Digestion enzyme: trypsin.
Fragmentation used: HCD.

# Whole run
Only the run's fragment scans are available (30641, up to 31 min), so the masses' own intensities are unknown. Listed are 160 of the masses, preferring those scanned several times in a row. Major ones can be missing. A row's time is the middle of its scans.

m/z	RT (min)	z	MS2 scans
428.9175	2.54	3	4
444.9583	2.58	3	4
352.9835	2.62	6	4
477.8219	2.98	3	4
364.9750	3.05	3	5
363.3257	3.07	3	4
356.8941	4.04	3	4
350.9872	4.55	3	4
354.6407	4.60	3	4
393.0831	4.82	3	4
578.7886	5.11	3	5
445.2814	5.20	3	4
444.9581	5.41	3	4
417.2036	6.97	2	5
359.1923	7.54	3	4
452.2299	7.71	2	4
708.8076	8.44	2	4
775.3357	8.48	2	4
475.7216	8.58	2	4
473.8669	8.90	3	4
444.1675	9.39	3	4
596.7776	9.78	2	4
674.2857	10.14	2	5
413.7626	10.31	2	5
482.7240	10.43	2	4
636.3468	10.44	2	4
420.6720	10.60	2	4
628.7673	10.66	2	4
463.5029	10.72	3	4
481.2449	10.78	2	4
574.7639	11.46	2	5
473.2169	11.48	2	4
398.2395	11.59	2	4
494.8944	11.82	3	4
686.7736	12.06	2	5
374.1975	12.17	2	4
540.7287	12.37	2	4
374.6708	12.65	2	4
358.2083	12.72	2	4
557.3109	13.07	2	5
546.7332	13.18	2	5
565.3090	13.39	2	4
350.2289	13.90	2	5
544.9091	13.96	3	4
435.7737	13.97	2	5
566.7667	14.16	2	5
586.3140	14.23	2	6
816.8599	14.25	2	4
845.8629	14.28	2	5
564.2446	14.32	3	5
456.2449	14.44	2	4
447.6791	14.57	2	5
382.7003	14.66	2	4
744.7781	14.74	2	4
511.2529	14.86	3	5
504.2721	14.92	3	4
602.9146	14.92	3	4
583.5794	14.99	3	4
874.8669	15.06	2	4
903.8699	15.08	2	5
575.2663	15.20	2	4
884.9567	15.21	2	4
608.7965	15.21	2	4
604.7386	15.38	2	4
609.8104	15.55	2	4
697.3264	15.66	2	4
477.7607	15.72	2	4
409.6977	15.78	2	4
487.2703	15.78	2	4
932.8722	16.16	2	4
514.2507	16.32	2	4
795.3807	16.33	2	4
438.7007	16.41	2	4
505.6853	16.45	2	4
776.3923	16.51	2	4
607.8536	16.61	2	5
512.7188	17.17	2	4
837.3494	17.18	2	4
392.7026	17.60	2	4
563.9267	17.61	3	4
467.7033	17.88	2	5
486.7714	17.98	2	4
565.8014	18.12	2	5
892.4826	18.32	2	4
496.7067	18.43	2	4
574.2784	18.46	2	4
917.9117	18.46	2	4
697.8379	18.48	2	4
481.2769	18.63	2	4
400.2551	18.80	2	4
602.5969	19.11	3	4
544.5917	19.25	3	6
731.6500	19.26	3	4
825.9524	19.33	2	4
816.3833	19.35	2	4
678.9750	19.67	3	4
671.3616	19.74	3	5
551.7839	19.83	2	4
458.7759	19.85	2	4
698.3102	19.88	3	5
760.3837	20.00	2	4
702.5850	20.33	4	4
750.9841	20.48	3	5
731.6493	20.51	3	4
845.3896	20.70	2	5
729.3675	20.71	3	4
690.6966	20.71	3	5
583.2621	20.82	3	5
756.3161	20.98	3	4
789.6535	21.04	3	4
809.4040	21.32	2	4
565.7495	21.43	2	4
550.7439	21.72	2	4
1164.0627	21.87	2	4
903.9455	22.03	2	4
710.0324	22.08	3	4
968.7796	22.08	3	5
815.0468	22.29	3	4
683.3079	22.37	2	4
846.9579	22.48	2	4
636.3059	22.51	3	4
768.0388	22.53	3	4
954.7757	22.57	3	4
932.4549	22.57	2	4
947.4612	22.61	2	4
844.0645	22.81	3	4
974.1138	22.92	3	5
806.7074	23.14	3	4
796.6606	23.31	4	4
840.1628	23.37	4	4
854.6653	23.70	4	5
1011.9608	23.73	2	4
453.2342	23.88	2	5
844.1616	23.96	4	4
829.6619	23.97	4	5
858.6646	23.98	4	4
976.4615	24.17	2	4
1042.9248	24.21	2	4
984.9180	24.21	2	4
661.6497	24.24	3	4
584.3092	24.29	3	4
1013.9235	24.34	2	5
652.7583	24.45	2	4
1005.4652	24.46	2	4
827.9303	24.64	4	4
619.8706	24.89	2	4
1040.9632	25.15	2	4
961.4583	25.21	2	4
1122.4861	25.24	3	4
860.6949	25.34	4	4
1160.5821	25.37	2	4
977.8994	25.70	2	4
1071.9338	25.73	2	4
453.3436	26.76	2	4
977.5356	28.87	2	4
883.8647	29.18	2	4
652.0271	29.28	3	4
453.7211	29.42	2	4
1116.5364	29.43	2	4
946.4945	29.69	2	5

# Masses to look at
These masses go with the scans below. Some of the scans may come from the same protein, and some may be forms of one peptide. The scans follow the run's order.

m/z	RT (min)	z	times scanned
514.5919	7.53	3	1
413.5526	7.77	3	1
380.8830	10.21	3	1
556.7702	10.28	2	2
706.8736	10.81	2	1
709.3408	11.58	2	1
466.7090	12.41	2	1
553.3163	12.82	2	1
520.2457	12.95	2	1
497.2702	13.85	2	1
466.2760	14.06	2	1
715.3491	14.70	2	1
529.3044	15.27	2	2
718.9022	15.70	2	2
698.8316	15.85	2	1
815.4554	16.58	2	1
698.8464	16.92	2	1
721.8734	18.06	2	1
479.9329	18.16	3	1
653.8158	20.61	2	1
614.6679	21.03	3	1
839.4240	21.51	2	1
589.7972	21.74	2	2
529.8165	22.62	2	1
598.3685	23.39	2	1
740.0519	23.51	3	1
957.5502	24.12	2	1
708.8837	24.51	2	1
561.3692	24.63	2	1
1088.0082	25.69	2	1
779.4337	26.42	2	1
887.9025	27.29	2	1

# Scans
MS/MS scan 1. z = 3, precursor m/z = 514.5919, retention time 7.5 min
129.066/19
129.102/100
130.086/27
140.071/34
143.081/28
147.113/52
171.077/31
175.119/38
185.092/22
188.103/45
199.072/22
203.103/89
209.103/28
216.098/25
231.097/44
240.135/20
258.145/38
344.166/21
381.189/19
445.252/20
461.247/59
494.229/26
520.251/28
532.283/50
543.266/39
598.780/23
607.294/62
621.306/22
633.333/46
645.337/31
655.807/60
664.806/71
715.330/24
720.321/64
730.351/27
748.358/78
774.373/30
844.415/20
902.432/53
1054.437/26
Peak identities:
175.12,y1 +R
461.25,y4 +TNA
532.28,y5 +A
633.33,y6 +T
748.36,y7 +D
621.31,b6
730.35,y7-H2O
902.43,y9-H2O
Assignment: QVHAGQTADTATNAR at M+1, 90%

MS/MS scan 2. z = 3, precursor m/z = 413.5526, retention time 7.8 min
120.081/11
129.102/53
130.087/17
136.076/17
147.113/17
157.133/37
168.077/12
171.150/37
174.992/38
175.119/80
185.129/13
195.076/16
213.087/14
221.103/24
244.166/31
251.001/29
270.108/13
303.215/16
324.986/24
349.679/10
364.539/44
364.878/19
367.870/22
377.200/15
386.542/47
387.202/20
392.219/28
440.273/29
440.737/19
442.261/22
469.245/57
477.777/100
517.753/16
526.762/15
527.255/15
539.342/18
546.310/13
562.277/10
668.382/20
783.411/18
Peak identities:
175.12,y1 +R
303.22,y2 +K
440.27,y3 +H
539.34,y4 +V
668.38,y5 +E
783.41,y6 +D
440.74,y7²⁺ +P
469.25,y8²⁺ +G
526.76,y9²⁺ +D
562.28,y10²⁺ +A
185.13,b2 +LA
517.75,y9-H2O²⁺
157.13,a2
270.11,internal-DGP
Assignment: LADGPDEVHKR at M+2, 99%

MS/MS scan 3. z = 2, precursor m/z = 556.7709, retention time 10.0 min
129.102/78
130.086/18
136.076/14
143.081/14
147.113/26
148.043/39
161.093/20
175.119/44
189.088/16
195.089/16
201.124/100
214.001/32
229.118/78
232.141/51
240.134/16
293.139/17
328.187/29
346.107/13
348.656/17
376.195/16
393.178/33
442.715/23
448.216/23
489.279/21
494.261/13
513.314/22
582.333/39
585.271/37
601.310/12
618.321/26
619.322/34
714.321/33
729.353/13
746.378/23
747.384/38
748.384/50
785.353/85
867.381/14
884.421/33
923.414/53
Peak identities:
175.12,y1 +R
232.14,y2 +G
448.22,y4 +TD
585.27,y5 +H
293.14,y5²⁺
714.32,y6 +E
785.35,y7 +A
393.18,y7²⁺
884.42,y8 +V
442.72,y8²⁺
229.12,b2 +DL
328.19,b3 +V
348.66,y6-H2O²⁺
201.12,a2
Assignment: DLVAEHTDGR, 99%

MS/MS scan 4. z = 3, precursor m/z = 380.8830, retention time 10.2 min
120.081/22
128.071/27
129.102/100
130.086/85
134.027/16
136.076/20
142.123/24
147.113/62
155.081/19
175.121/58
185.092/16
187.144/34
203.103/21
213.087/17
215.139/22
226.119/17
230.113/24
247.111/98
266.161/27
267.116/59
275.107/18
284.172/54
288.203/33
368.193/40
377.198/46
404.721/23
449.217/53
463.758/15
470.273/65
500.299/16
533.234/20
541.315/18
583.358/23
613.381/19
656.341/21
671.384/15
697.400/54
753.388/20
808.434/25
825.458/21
Peak identities:
147.11,y1 +K
284.17,y2 +H
470.27,y4 +SV
583.36,y5 +L
697.40,y6 +N
825.46,y7 +Q
463.76,y8²⁺ +T
215.14,b2 +IT
129.10,y1-H2O
130.09,y1-NH3
266.16,y2-H2O
808.43,y7-NH3
404.72,y7-NH3²⁺
187.14,a2
Assignment: ITTQNLSVHK, 99%

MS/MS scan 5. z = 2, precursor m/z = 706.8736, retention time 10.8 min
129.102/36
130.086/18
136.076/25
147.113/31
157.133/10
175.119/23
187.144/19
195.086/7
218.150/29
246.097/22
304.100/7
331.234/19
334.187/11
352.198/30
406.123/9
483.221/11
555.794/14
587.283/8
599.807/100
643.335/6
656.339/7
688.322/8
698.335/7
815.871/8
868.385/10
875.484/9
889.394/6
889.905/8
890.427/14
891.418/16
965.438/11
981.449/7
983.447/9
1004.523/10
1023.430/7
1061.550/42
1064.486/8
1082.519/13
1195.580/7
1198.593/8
Peak identities:
147.11,y1 +K
218.15,y2 +A
331.23,y3 +L
875.48,y8
1004.52,y9 +E
1061.55,y10 +G
1198.59,y11 +H
599.81,y11²⁺
656.34,y12²⁺ +L
352.20,b3 +TLH
983.45,b9
1082.52,b10 +V
1195.58,b11 +L
129.10,y1-H2O
130.09,y1-NH3
334.19,b3-H2O
965.44,b9-H2O
483.22,b9-H2O²⁺
1064.49,b10-H2O
187.14,a2
195.09,internal-HG
Assignment: TLHGETNETVLAK, 99%

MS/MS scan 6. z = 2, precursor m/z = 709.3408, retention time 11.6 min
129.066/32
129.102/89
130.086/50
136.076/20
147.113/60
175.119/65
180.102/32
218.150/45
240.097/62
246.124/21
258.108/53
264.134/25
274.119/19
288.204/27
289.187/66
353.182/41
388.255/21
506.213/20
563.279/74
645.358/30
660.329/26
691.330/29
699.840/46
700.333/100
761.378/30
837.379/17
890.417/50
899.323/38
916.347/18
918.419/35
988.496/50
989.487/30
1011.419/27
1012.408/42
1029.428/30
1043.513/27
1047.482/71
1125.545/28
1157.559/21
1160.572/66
Peak identities:
175.12,y1 +R
1043.51,y9
1157.56,y10 +N
700.33,prec-H2O²⁺
Assignment: IM(+15.99)NPTQDAVEQR, 80%; alternatively something unlisted, 20%

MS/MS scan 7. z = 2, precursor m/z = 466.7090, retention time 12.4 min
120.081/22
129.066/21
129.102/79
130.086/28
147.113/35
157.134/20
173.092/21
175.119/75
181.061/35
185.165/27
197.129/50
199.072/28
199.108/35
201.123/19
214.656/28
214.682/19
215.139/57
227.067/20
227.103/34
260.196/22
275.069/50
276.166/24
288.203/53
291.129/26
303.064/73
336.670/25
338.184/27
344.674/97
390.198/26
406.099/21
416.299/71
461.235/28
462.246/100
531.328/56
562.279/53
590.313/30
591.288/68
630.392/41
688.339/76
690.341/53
Peak identities:
175.12,y1 +R
276.17,y2 +T
462.25,y3 +W
591.29,y4 +E
688.34,y5 +P
344.67,y5²⁺
227.07,b2-H2O
Assignment: EDPEWTR, 90%

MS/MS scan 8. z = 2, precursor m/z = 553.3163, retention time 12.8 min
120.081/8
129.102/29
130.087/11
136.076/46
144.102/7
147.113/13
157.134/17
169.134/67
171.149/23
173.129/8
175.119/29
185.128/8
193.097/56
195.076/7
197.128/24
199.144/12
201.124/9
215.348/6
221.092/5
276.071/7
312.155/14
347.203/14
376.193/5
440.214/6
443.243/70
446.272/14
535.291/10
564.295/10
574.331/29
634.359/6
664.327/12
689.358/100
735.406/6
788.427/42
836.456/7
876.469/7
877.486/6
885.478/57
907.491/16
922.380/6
Peak identities:
147.11,y1 +K
535.29,y5
634.36,y6 +V
735.41,y7 +T
836.46,y8 +T
907.49,y9 +A
199.14,b2 +VV
129.10,y1-H2O
130.09,y1-NH3
201.12,y2-NH3
171.15,a2
136.08,immonium Y
Assignment: VVATTVGPYAK, 99%

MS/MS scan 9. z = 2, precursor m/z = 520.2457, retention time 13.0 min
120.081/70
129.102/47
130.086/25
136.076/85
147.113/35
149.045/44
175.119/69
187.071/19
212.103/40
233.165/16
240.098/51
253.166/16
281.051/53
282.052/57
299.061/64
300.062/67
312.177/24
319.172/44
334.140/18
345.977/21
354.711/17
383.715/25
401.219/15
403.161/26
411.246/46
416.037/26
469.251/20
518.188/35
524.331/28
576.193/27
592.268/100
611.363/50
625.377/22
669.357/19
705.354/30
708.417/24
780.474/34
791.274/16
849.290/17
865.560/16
Peak identities:
175.12,y1 +R
319.17,y3 +GS
592.27,y6 +ASD
705.35,y7 +I
187.07,b2 +EG
334.14,b3 +F
120.08,immonium F
Assignment: EGFIASDGSR at M+1, 99%

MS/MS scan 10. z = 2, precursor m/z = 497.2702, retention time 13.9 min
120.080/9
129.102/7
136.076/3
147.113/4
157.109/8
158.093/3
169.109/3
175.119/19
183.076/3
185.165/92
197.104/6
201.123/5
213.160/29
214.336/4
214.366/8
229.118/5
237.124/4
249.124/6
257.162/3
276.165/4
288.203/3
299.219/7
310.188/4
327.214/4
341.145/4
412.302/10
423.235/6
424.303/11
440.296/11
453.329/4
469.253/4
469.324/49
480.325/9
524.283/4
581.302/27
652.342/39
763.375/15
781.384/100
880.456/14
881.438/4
Peak identities:
175.12,y1 +R
276.17,y2 +T
423.24,y3 +F
524.28,y4 +T
581.30,y5 +G
652.34,y6 +A
781.38,y7 +E
880.46,y8 +V
213.16,b2 +LV
157.11,y1-H2O
158.09,y1-NH3
763.38,y7-H2O
185.17,a2
201.12,internal-VE-CO
229.12,internal-VE
249.12,internal-TF
120.08,immonium F
Assignment: LVEAGTFTR, 99%

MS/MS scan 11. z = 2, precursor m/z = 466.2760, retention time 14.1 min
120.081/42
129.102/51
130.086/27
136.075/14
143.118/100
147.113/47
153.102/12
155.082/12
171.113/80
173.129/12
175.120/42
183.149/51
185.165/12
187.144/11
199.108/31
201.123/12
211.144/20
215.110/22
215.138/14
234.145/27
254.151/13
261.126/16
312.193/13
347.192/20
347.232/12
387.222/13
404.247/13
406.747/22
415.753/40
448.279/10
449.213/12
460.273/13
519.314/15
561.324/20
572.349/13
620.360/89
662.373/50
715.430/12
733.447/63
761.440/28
Peak identities:
147.11,y1 +K
347.19,y3 +AE
460.27,y4 +I
561.32,y5 +T
662.37,y6 +T
761.44,y7 +V
171.11,b2 +GI
129.10,y1-H2O
130.09,y1-NH3
153.10,b2-H2O
143.12,a2
387.22,internal-TTIA
Assignment: GIVTTIAEK, 99%

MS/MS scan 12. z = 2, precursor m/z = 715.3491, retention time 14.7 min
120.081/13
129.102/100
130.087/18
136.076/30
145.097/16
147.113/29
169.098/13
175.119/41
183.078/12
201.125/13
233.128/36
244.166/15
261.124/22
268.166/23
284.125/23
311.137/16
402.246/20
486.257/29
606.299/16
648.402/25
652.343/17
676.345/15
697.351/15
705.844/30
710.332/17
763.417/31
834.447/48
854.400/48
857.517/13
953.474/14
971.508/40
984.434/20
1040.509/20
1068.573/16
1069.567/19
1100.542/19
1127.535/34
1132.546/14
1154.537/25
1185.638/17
Peak identities:
175.12,y1 +R
402.25,y4 +GGL
763.42,y7 +DFV
834.45,y8 +A
971.51,y9 +H
486.26,y9²⁺
1100.54,y10 +E
606.30,y11-NH3²⁺
183.08,b2-H2O
311.14,b3-H2O
705.84,prec-H2O²⁺
120.08,immonium F
Assignment: EAQEHADFVGGLR at M+1, 99%

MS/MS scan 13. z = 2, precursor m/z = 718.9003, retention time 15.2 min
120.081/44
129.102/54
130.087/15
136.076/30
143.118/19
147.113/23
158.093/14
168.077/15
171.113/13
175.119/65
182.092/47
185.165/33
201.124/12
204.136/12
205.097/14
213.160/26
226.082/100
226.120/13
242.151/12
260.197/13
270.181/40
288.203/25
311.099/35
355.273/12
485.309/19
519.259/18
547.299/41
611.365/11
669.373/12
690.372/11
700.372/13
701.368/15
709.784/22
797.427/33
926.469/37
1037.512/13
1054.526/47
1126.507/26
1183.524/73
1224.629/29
Peak identities:
175.12,y1 +R
288.20,y2 +I
611.37,y5 +SHV
797.43,y7 +GE
926.47,y8 +E
1054.53,y9 +Q
1224.63,y11 +GI
213.16,b2 +VL
270.18,b3 +G
158.09,y1-NH3
519.26,y9-NH3²⁺
185.17,a2
Assignment: VLGIQEGESHVIR, 99%

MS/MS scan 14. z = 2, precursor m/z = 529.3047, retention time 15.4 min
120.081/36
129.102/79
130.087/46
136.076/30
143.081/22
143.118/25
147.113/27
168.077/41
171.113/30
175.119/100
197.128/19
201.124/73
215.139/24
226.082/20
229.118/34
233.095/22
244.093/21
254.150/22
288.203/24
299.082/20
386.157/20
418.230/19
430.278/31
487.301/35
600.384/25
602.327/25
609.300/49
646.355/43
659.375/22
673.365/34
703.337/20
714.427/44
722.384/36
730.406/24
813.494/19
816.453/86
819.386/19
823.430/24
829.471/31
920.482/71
Peak identities:
175.12,y1 +R
430.28,y4 +GVV
646.36,y6 +TD
816.45,y8 +GL
143.08,b2 +AA
Assignment: AAVGLTDGVVR, 99%

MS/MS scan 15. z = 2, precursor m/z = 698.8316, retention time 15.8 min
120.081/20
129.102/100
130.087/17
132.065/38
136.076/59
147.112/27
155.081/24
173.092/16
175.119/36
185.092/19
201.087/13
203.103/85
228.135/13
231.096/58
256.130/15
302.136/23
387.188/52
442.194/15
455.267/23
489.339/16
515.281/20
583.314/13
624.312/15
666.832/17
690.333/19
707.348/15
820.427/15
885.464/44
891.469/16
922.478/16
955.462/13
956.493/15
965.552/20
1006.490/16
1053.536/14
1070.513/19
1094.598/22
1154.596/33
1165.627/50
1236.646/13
Peak identities:
175.12,y1 +R
624.31,y5
955.46,y8 +AIM(+15.99)
155.08,b2 +PG
256.13,b3 +T
442.19,b5 +AD
707.35,y6-CH4SO
820.43,y7-CH4SO
891.47,y8-CH4SO
228.14,a3
666.83,prec-CH4SO²⁺
120.08,immonium F
Assignment: PGTADAIM(+15.99)SFQSR, 80%; alternatively something unlisted, 20%

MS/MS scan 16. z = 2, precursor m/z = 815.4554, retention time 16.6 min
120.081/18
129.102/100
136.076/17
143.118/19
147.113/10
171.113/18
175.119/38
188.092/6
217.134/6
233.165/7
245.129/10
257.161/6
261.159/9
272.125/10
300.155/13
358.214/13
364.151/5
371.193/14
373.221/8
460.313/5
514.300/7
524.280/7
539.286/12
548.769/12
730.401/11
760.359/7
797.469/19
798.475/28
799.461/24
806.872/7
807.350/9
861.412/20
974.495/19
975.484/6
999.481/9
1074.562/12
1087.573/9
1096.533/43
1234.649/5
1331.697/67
Peak identities:
175.12,y1 +R
373.22,y3 +PT
760.36,y7
861.41,y8 +T
974.50,y9 +I
1087.57,y10 +L
1234.65,y11 +F
1331.70,y12 +P
730.40,y13²⁺ +K
171.11,b2 +AV
143.12,a2
358.21,internal-PFL
120.08,immonium F
Assignment: AVKPFLITSGNEPTR, 99%

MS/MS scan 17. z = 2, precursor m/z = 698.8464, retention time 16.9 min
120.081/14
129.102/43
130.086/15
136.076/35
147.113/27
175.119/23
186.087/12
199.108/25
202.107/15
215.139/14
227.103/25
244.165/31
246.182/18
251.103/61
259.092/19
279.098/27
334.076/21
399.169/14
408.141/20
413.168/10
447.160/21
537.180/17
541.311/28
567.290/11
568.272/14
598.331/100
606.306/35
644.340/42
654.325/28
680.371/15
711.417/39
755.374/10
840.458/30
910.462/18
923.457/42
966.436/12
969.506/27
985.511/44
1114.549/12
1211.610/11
Peak identities:
147.11,y1 +K
246.18,y2 +V
644.34,y5 +PWD
985.51,y9
1114.55,y10 +E
1211.61,y11 +P
606.31,y11²⁺
186.09,b2 +AN
129.10,y1-H2O
130.09,y1-NH3
755.37,y6-NH3
654.33,y12-H2O²⁺
399.17,internal-PWD
568.27,internal-PEGGVQ
Assignment: ANPEGGVQPWDVK, 99%

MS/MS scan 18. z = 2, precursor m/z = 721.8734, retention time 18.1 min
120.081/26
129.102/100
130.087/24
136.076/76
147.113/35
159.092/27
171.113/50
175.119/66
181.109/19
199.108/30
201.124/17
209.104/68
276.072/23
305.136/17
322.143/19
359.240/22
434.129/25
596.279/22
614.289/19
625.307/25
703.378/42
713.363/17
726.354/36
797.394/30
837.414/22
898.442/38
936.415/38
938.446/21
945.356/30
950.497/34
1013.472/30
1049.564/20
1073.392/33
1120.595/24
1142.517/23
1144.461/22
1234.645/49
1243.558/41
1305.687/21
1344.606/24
Peak identities:
175.12,y1 +R
359.24,y3 +AL
837.41,y7
950.50,y8 +L
1049.56,y9 +V
1120.60,y10 +A
1234.65,y11 +N
1305.69,y12 +A
209.10,b2 +HA
305.14,b3-H2O
181.11,a2
713.36,prec-NH3²⁺
136.08,immonium Y
Assignment: HANAVLAEYDALR, 99%

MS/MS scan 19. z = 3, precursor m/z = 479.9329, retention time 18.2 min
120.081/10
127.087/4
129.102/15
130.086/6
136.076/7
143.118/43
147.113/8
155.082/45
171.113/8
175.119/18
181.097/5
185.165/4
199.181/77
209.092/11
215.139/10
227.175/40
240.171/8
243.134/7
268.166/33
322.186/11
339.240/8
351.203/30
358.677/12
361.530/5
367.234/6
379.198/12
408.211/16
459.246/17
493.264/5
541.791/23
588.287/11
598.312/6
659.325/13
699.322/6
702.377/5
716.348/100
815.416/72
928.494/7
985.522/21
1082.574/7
Peak identities:
175.12,y1 +R
322.19,y2 +F
459.25,y3 +H
588.29,y4 +E
659.33,y5 +A
716.35,y6 +G
358.68,y6²⁺
815.42,y7 +V
408.21,y7²⁺
928.49,y8 +I
985.52,y9 +G
493.26,y9²⁺
1082.57,y10 +P
541.79,y10²⁺
361.53,y10³⁺
227.18,b2 +IL
699.32,y6-NH3
199.18,a2
127.09,internal-PG-CO
143.12,internal-GI-CO
155.08,internal-PG
171.11,internal-GI
215.14,internal-LE-CO
243.13,internal-LE
268.17,internal-PGI
367.23,internal-PGIV
120.08,immonium F
Assignment: ILEPGIVGAEHFR, 99%

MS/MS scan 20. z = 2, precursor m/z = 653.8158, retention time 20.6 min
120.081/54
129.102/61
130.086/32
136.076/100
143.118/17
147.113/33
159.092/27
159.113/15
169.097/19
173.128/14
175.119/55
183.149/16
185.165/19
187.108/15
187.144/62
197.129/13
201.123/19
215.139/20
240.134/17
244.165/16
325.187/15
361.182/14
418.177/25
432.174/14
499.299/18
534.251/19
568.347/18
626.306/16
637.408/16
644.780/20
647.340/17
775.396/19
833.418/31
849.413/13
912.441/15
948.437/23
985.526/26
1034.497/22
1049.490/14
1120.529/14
Peak identities:
175.12,y1 +R
534.25,y4 +TEE
647.34,y5 +L
833.42,y6 +W
948.44,y7 +D
1049.49,y8 +T
1120.53,y9 +A
187.11,b2 +VS
169.10,b2-H2O
240.13,b3-H2O
159.11,a2
159.09,immonium W
Assignment: VSATDWLTEER, 99%

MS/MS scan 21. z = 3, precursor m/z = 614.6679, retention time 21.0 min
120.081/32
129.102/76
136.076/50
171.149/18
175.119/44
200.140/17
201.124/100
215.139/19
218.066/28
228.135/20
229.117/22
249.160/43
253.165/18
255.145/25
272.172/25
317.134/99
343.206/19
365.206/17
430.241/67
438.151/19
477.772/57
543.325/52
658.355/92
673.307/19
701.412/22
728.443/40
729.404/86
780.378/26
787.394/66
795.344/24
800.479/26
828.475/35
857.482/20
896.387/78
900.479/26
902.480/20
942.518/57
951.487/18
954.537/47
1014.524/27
Peak identities:
175.12,y1 +R
272.17,y2 +P
343.21,y3 +A
430.24,y4 +S
543.33,y5 +I
787.39,y7 +ED
900.48,y8 +L
1014.52,y9 +N
729.40,b7
365.21,b7²⁺
828.48,b8 +V
942.52,b9 +N
255.15,y2-NH3
253.17,b2-NH3
701.41,a7
800.48,a8
200.14,internal-NL-CO
201.12,internal-IS
228.14,internal-NL
229.12,internal-DI
120.08,immonium F
Assignment: LRPSFGAVNLEDISAPR, 99%

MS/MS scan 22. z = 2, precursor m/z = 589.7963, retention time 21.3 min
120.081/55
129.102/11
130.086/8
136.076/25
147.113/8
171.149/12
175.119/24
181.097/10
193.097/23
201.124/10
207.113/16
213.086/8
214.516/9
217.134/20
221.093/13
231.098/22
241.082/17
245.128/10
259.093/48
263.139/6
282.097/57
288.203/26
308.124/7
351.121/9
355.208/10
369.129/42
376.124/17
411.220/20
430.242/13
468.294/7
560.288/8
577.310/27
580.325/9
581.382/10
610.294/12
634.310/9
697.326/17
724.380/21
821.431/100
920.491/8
Peak identities:
175.12,y1 +R
430.24,y4 +TGP
577.31,y5 +F
724.38,y6 +F
821.43,y7 +P
411.22,y7²⁺
920.49,y8 +V
259.09,b2 +EE
560.29,y5-NH3
241.08,b2-H2O
231.10,a2
217.13,internal-PF-CO
245.13,internal-PF
120.08,immonium F
Assignment: EEVPFFTGPR, 99%

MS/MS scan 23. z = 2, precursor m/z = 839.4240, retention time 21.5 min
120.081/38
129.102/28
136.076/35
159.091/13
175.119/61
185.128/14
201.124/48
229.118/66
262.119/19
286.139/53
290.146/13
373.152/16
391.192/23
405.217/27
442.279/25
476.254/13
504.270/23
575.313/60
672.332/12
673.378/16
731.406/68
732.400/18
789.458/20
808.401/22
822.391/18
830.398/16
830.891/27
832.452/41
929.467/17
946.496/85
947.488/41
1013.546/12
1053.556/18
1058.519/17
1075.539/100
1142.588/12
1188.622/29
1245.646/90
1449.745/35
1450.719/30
Peak identities:
175.12,y1 +R
290.15,y2 +D
391.19,y3 +T
575.31,y5 +AL
731.41,y7 +GV
832.45,y8 +T
946.50,y9 +N
1075.54,y10 +E
1188.62,y11 +L
1245.65,y12 +G
1449.75,y14 +GF
229.12,b2 +VE
286.14,b3 +G
929.47,y9-NH3
1058.52,y10-NH3
201.12,a2
185.13,internal-AL
262.12,internal-GFG
120.08,immonium F
Assignment: VEGFGLENTGVALTDR, 99%

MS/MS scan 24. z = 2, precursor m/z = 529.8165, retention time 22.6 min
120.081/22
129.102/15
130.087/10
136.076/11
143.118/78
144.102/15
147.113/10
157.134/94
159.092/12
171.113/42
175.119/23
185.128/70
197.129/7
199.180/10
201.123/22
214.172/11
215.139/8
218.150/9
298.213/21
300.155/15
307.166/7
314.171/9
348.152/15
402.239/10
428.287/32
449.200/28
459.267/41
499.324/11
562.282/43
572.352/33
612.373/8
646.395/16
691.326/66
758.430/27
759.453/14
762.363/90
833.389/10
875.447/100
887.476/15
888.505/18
Peak identities:
147.11,y1 +K
218.15,y2 +A
428.29,y4 +PL
499.32,y5 +A
646.40,y6 +F
171.11,b2 +AV
300.16,b3 +E
129.10,y1-H2O
130.09,y1-NH3
201.12,y2-NH3
143.12,a2
120.08,immonium F
Assignment: AVELFAPLAK, 99%

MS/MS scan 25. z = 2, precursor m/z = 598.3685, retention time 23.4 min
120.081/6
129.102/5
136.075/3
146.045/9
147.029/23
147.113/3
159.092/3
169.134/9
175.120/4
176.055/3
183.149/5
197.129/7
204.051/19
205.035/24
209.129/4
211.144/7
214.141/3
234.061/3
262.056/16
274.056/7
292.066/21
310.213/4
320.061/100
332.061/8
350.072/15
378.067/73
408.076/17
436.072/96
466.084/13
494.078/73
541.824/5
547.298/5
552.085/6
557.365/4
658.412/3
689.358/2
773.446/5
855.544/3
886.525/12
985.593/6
Peak identities:
147.11,y1 +K
557.37,y5
658.41,y6 +T
773.45,y7 +D
886.53,y8 +L
985.59,y9 +V
541.82,y10²⁺ +P
211.14,b2 +LP
310.21,b3 +V
129.10,y1-H2O
183.15,a2
Assignment: LPVLDTPLLSK, 90%

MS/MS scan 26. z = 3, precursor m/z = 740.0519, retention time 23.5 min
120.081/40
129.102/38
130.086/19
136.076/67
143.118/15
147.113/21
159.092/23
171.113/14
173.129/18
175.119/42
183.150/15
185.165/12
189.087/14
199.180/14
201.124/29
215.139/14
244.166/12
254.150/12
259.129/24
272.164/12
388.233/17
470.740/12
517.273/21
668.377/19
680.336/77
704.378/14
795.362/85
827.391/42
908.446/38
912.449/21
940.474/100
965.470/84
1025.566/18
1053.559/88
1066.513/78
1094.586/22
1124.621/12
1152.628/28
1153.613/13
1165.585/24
Peak identities:
175.12,y1 +R
388.23,y3 +NV
517.27,y4 +E
680.34,y5 +Y
795.36,y6 +D
908.45,y7 +L
965.47,y8 +G
1066.51,y9 +T
1165.59,y10 +V
827.39,b7
940.47,b8 +I
470.74,b8²⁺
1053.56,b9 +I
1152.63,b10 +V
189.09,a2
1025.57,a9
143.12,internal-GL-CO
171.11,internal-GL
173.13,internal-VT-CO
201.12,internal-VT
136.08,immonium Y
Assignment: DTPLRDEIIVTGLDYENVR, 99%

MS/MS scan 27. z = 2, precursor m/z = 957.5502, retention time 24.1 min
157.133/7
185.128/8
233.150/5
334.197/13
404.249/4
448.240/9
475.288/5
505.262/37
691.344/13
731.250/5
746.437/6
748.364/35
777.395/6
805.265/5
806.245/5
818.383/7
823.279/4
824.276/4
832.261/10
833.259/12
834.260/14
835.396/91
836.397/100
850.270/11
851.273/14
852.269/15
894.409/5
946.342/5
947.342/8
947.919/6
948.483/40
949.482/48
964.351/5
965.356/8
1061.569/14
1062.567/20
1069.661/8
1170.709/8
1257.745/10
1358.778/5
Peak identities:
404.25,y4
475.29,y5 +A
746.44,y8 +TGL
1069.66,y11 +LPI
1170.71,y12 +T
1257.75,y13 +S
1358.78,y14 +T
185.13,b2 +AL
157.13,a2
Assignment: ALLGSNTSTLPITGLATGVK, 80%; alternatively AILGSNTSTLPITGLATGVK, 10%
Leucine and isoleucine cannot be told apart here.

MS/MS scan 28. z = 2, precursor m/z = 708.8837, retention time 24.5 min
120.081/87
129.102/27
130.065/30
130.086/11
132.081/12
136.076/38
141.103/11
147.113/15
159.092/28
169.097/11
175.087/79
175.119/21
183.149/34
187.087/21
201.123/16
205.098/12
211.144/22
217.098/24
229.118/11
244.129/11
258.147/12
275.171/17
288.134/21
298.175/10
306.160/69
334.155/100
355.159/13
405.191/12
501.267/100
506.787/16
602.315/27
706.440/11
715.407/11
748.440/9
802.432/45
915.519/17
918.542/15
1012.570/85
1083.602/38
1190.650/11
Peak identities:
147.11,y1 +K
275.17,y2 +Q
501.27,y4 +PE
602.32,y5 +T
802.43,y7 +SL
915.52,y8 +L
1012.57,y9 +P
506.79,y9²⁺
1083.60,y10 +A
334.16,b2 +FW
405.19,b3 +A
129.10,y1-H2O
130.09,y1-NH3
258.15,y2-NH3
306.16,a2
141.10,internal-AP-CO
169.10,internal-AP
183.15,internal-PL-CO
201.12,internal-LS
211.14,internal-PL
298.18,internal-PLS
355.16,internal-PEQ
120.08,immonium F
159.09,immonium W
Assignment: FWAPLSLTPEQK, 99%

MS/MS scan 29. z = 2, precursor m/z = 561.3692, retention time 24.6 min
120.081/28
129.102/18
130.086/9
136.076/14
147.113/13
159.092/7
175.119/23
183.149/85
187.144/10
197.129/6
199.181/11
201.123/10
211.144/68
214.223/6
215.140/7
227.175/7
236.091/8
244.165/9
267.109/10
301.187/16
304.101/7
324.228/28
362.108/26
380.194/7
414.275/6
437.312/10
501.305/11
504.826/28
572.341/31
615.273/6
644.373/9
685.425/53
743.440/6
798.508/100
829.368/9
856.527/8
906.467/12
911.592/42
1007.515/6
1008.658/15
Peak identities:
147.11,y1 +K
244.17,y2 +P
301.19,y3 +G
414.28,y4 +L
501.31,y5 +S
572.34,y6 +A
685.43,y7 +I
798.51,y8 +L
911.59,y9 +I
504.83,y10²⁺ +P
211.14,b2 +IP
324.23,b3 +I
437.31,b4 +L
129.10,y1-H2O
130.09,y1-NH3
183.15,a2
199.18,internal-IL-CO
201.12,internal-SL
227.18,internal-IL
Assignment: IPILIASLGPK, 99%

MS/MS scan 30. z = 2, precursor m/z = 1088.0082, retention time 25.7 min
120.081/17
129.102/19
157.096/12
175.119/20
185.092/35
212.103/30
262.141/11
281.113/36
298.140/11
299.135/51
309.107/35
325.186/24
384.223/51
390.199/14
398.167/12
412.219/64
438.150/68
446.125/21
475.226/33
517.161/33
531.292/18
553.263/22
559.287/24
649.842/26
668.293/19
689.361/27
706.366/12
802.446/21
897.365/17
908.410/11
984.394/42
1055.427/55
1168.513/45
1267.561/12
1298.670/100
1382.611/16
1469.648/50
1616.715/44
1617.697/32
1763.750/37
Peak identities:
262.14,y2 +DK
390.20,y3 +Q
553.26,y4 +Y
668.29,y5 +D
897.37,y7 +ND
984.39,y8 +S
1055.43,y9 +A
1168.51,y10 +L
1382.61,y12 +DV
1469.65,y13 +S
1616.72,y14 +F
185.09,b2 +SP
299.14,b3 +N
412.22,b4 +I
559.29,b5 +F
706.37,b6 +F
908.41,b8 +SD
129.10,y1-H2O
157.10,a2
384.22,a4
531.29,a5
212.10,internal-PN
325.19,internal-PNI
120.08,immonium F
Assignment: SPNIFFSDVLASNDDYQDK, 90%

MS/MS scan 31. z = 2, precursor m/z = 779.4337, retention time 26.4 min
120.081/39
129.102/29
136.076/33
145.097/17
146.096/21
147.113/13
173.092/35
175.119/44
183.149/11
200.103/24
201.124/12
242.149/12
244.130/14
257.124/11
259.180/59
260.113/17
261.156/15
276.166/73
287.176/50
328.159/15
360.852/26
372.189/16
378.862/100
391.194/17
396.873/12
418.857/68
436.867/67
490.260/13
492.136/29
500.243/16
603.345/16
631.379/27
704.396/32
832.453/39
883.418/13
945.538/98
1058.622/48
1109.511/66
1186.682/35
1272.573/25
Peak identities:
175.12,y1 +R
276.17,y2 +T
391.19,y3 +D
490.26,y4 +V
603.35,y5 +I
704.40,y6 +T
832.45,y7 +Q
945.54,y8 +L
1058.62,y9 +I
1186.68,y10 +Q
173.09,b2 +TA
244.13,b3 +A
372.19,b4 +Q
500.24,b5 +Q
145.10,a2
328.16,internal-AQQ
Assignment: TAAQQILQTIVDTR, 99%

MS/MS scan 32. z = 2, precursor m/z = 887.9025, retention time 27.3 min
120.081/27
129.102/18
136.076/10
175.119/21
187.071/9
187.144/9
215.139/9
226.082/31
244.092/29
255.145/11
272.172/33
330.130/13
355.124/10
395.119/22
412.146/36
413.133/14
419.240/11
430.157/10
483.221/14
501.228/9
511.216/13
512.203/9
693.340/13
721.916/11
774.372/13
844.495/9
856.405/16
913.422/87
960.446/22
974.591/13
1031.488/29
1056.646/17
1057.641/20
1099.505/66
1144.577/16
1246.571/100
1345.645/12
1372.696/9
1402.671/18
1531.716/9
Peak identities:
175.12,y1 +R
272.17,y2 +P
419.24,y3 +F
693.34,y5 +C[+58.0055]L
856.41,y6 +Y
913.42,y7 +G
1099.51,y8 +W
1246.57,y9 +F
1345.65,y10 +V
1402.67,y11 +G
1531.72,y12 +E
244.09,b2 +EN
430.16,b4 +EG
255.15,y2-NH3
226.08,b2-H2O
355.12,b3-H2O
412.15,b4-H2O
413.13,b4-NH3
511.22,b5-H2O
512.20,b5-NH3
187.07,internal-EG
120.08,immonium F
136.08,immonium Y
Assignment: ENEGVFWGYC[+58.0055]LFPR, 90%

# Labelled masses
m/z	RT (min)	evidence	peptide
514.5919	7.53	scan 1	QVHAGQTADTATNAR at M+1
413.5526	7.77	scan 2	LADGPDEVHKR at M+2
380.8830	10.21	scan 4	ITTQNLSVHK
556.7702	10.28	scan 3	DLVAEHTDGR
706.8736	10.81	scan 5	TLHGETNETVLAK
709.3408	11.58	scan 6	IM(+15.99)NPTQDAVEQR (uncertain)
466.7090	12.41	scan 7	EDPEWTR
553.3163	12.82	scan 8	VVATTVGPYAK
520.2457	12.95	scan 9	EGFIASDGSR at M+1
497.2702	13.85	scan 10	LVEAGTFTR
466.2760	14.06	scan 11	GIVTTIAEK
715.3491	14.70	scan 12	EAQEHADFVGGLR at M+1
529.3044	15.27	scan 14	AAVGLTDGVVR
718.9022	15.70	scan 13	VLGIQEGESHVIR
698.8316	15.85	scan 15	PGTADAIM(+15.99)SFQSR (uncertain)
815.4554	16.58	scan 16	AVKPFLITSGNEPTR
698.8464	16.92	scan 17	ANPEGGVQPWDVK
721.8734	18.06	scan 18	HANAVLAEYDALR
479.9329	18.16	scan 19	ILEPGIVGAEHFR
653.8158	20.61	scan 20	VSATDWLTEER
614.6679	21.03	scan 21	LRPSFGAVNLEDISAPR
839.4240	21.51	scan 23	VEGFGLENTGVALTDR
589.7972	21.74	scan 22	EEVPFFTGPR
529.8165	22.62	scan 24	AVELFAPLAK
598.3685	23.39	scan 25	LPVLDTPLLSK
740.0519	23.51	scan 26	DTPLRDEIIVTGLDYENVR
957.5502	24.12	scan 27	ALLGSNTSTLPITGLATGVK (I or L uncertain)
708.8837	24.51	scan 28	FWAPLSLTPEQK
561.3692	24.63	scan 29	IPILIASLGPK
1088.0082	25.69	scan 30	SPNIFFSDVLASNDDYQDK
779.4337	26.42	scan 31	TAAQQILQTIVDTR
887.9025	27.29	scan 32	ENEGVFWGYC[+58.0055]LFPR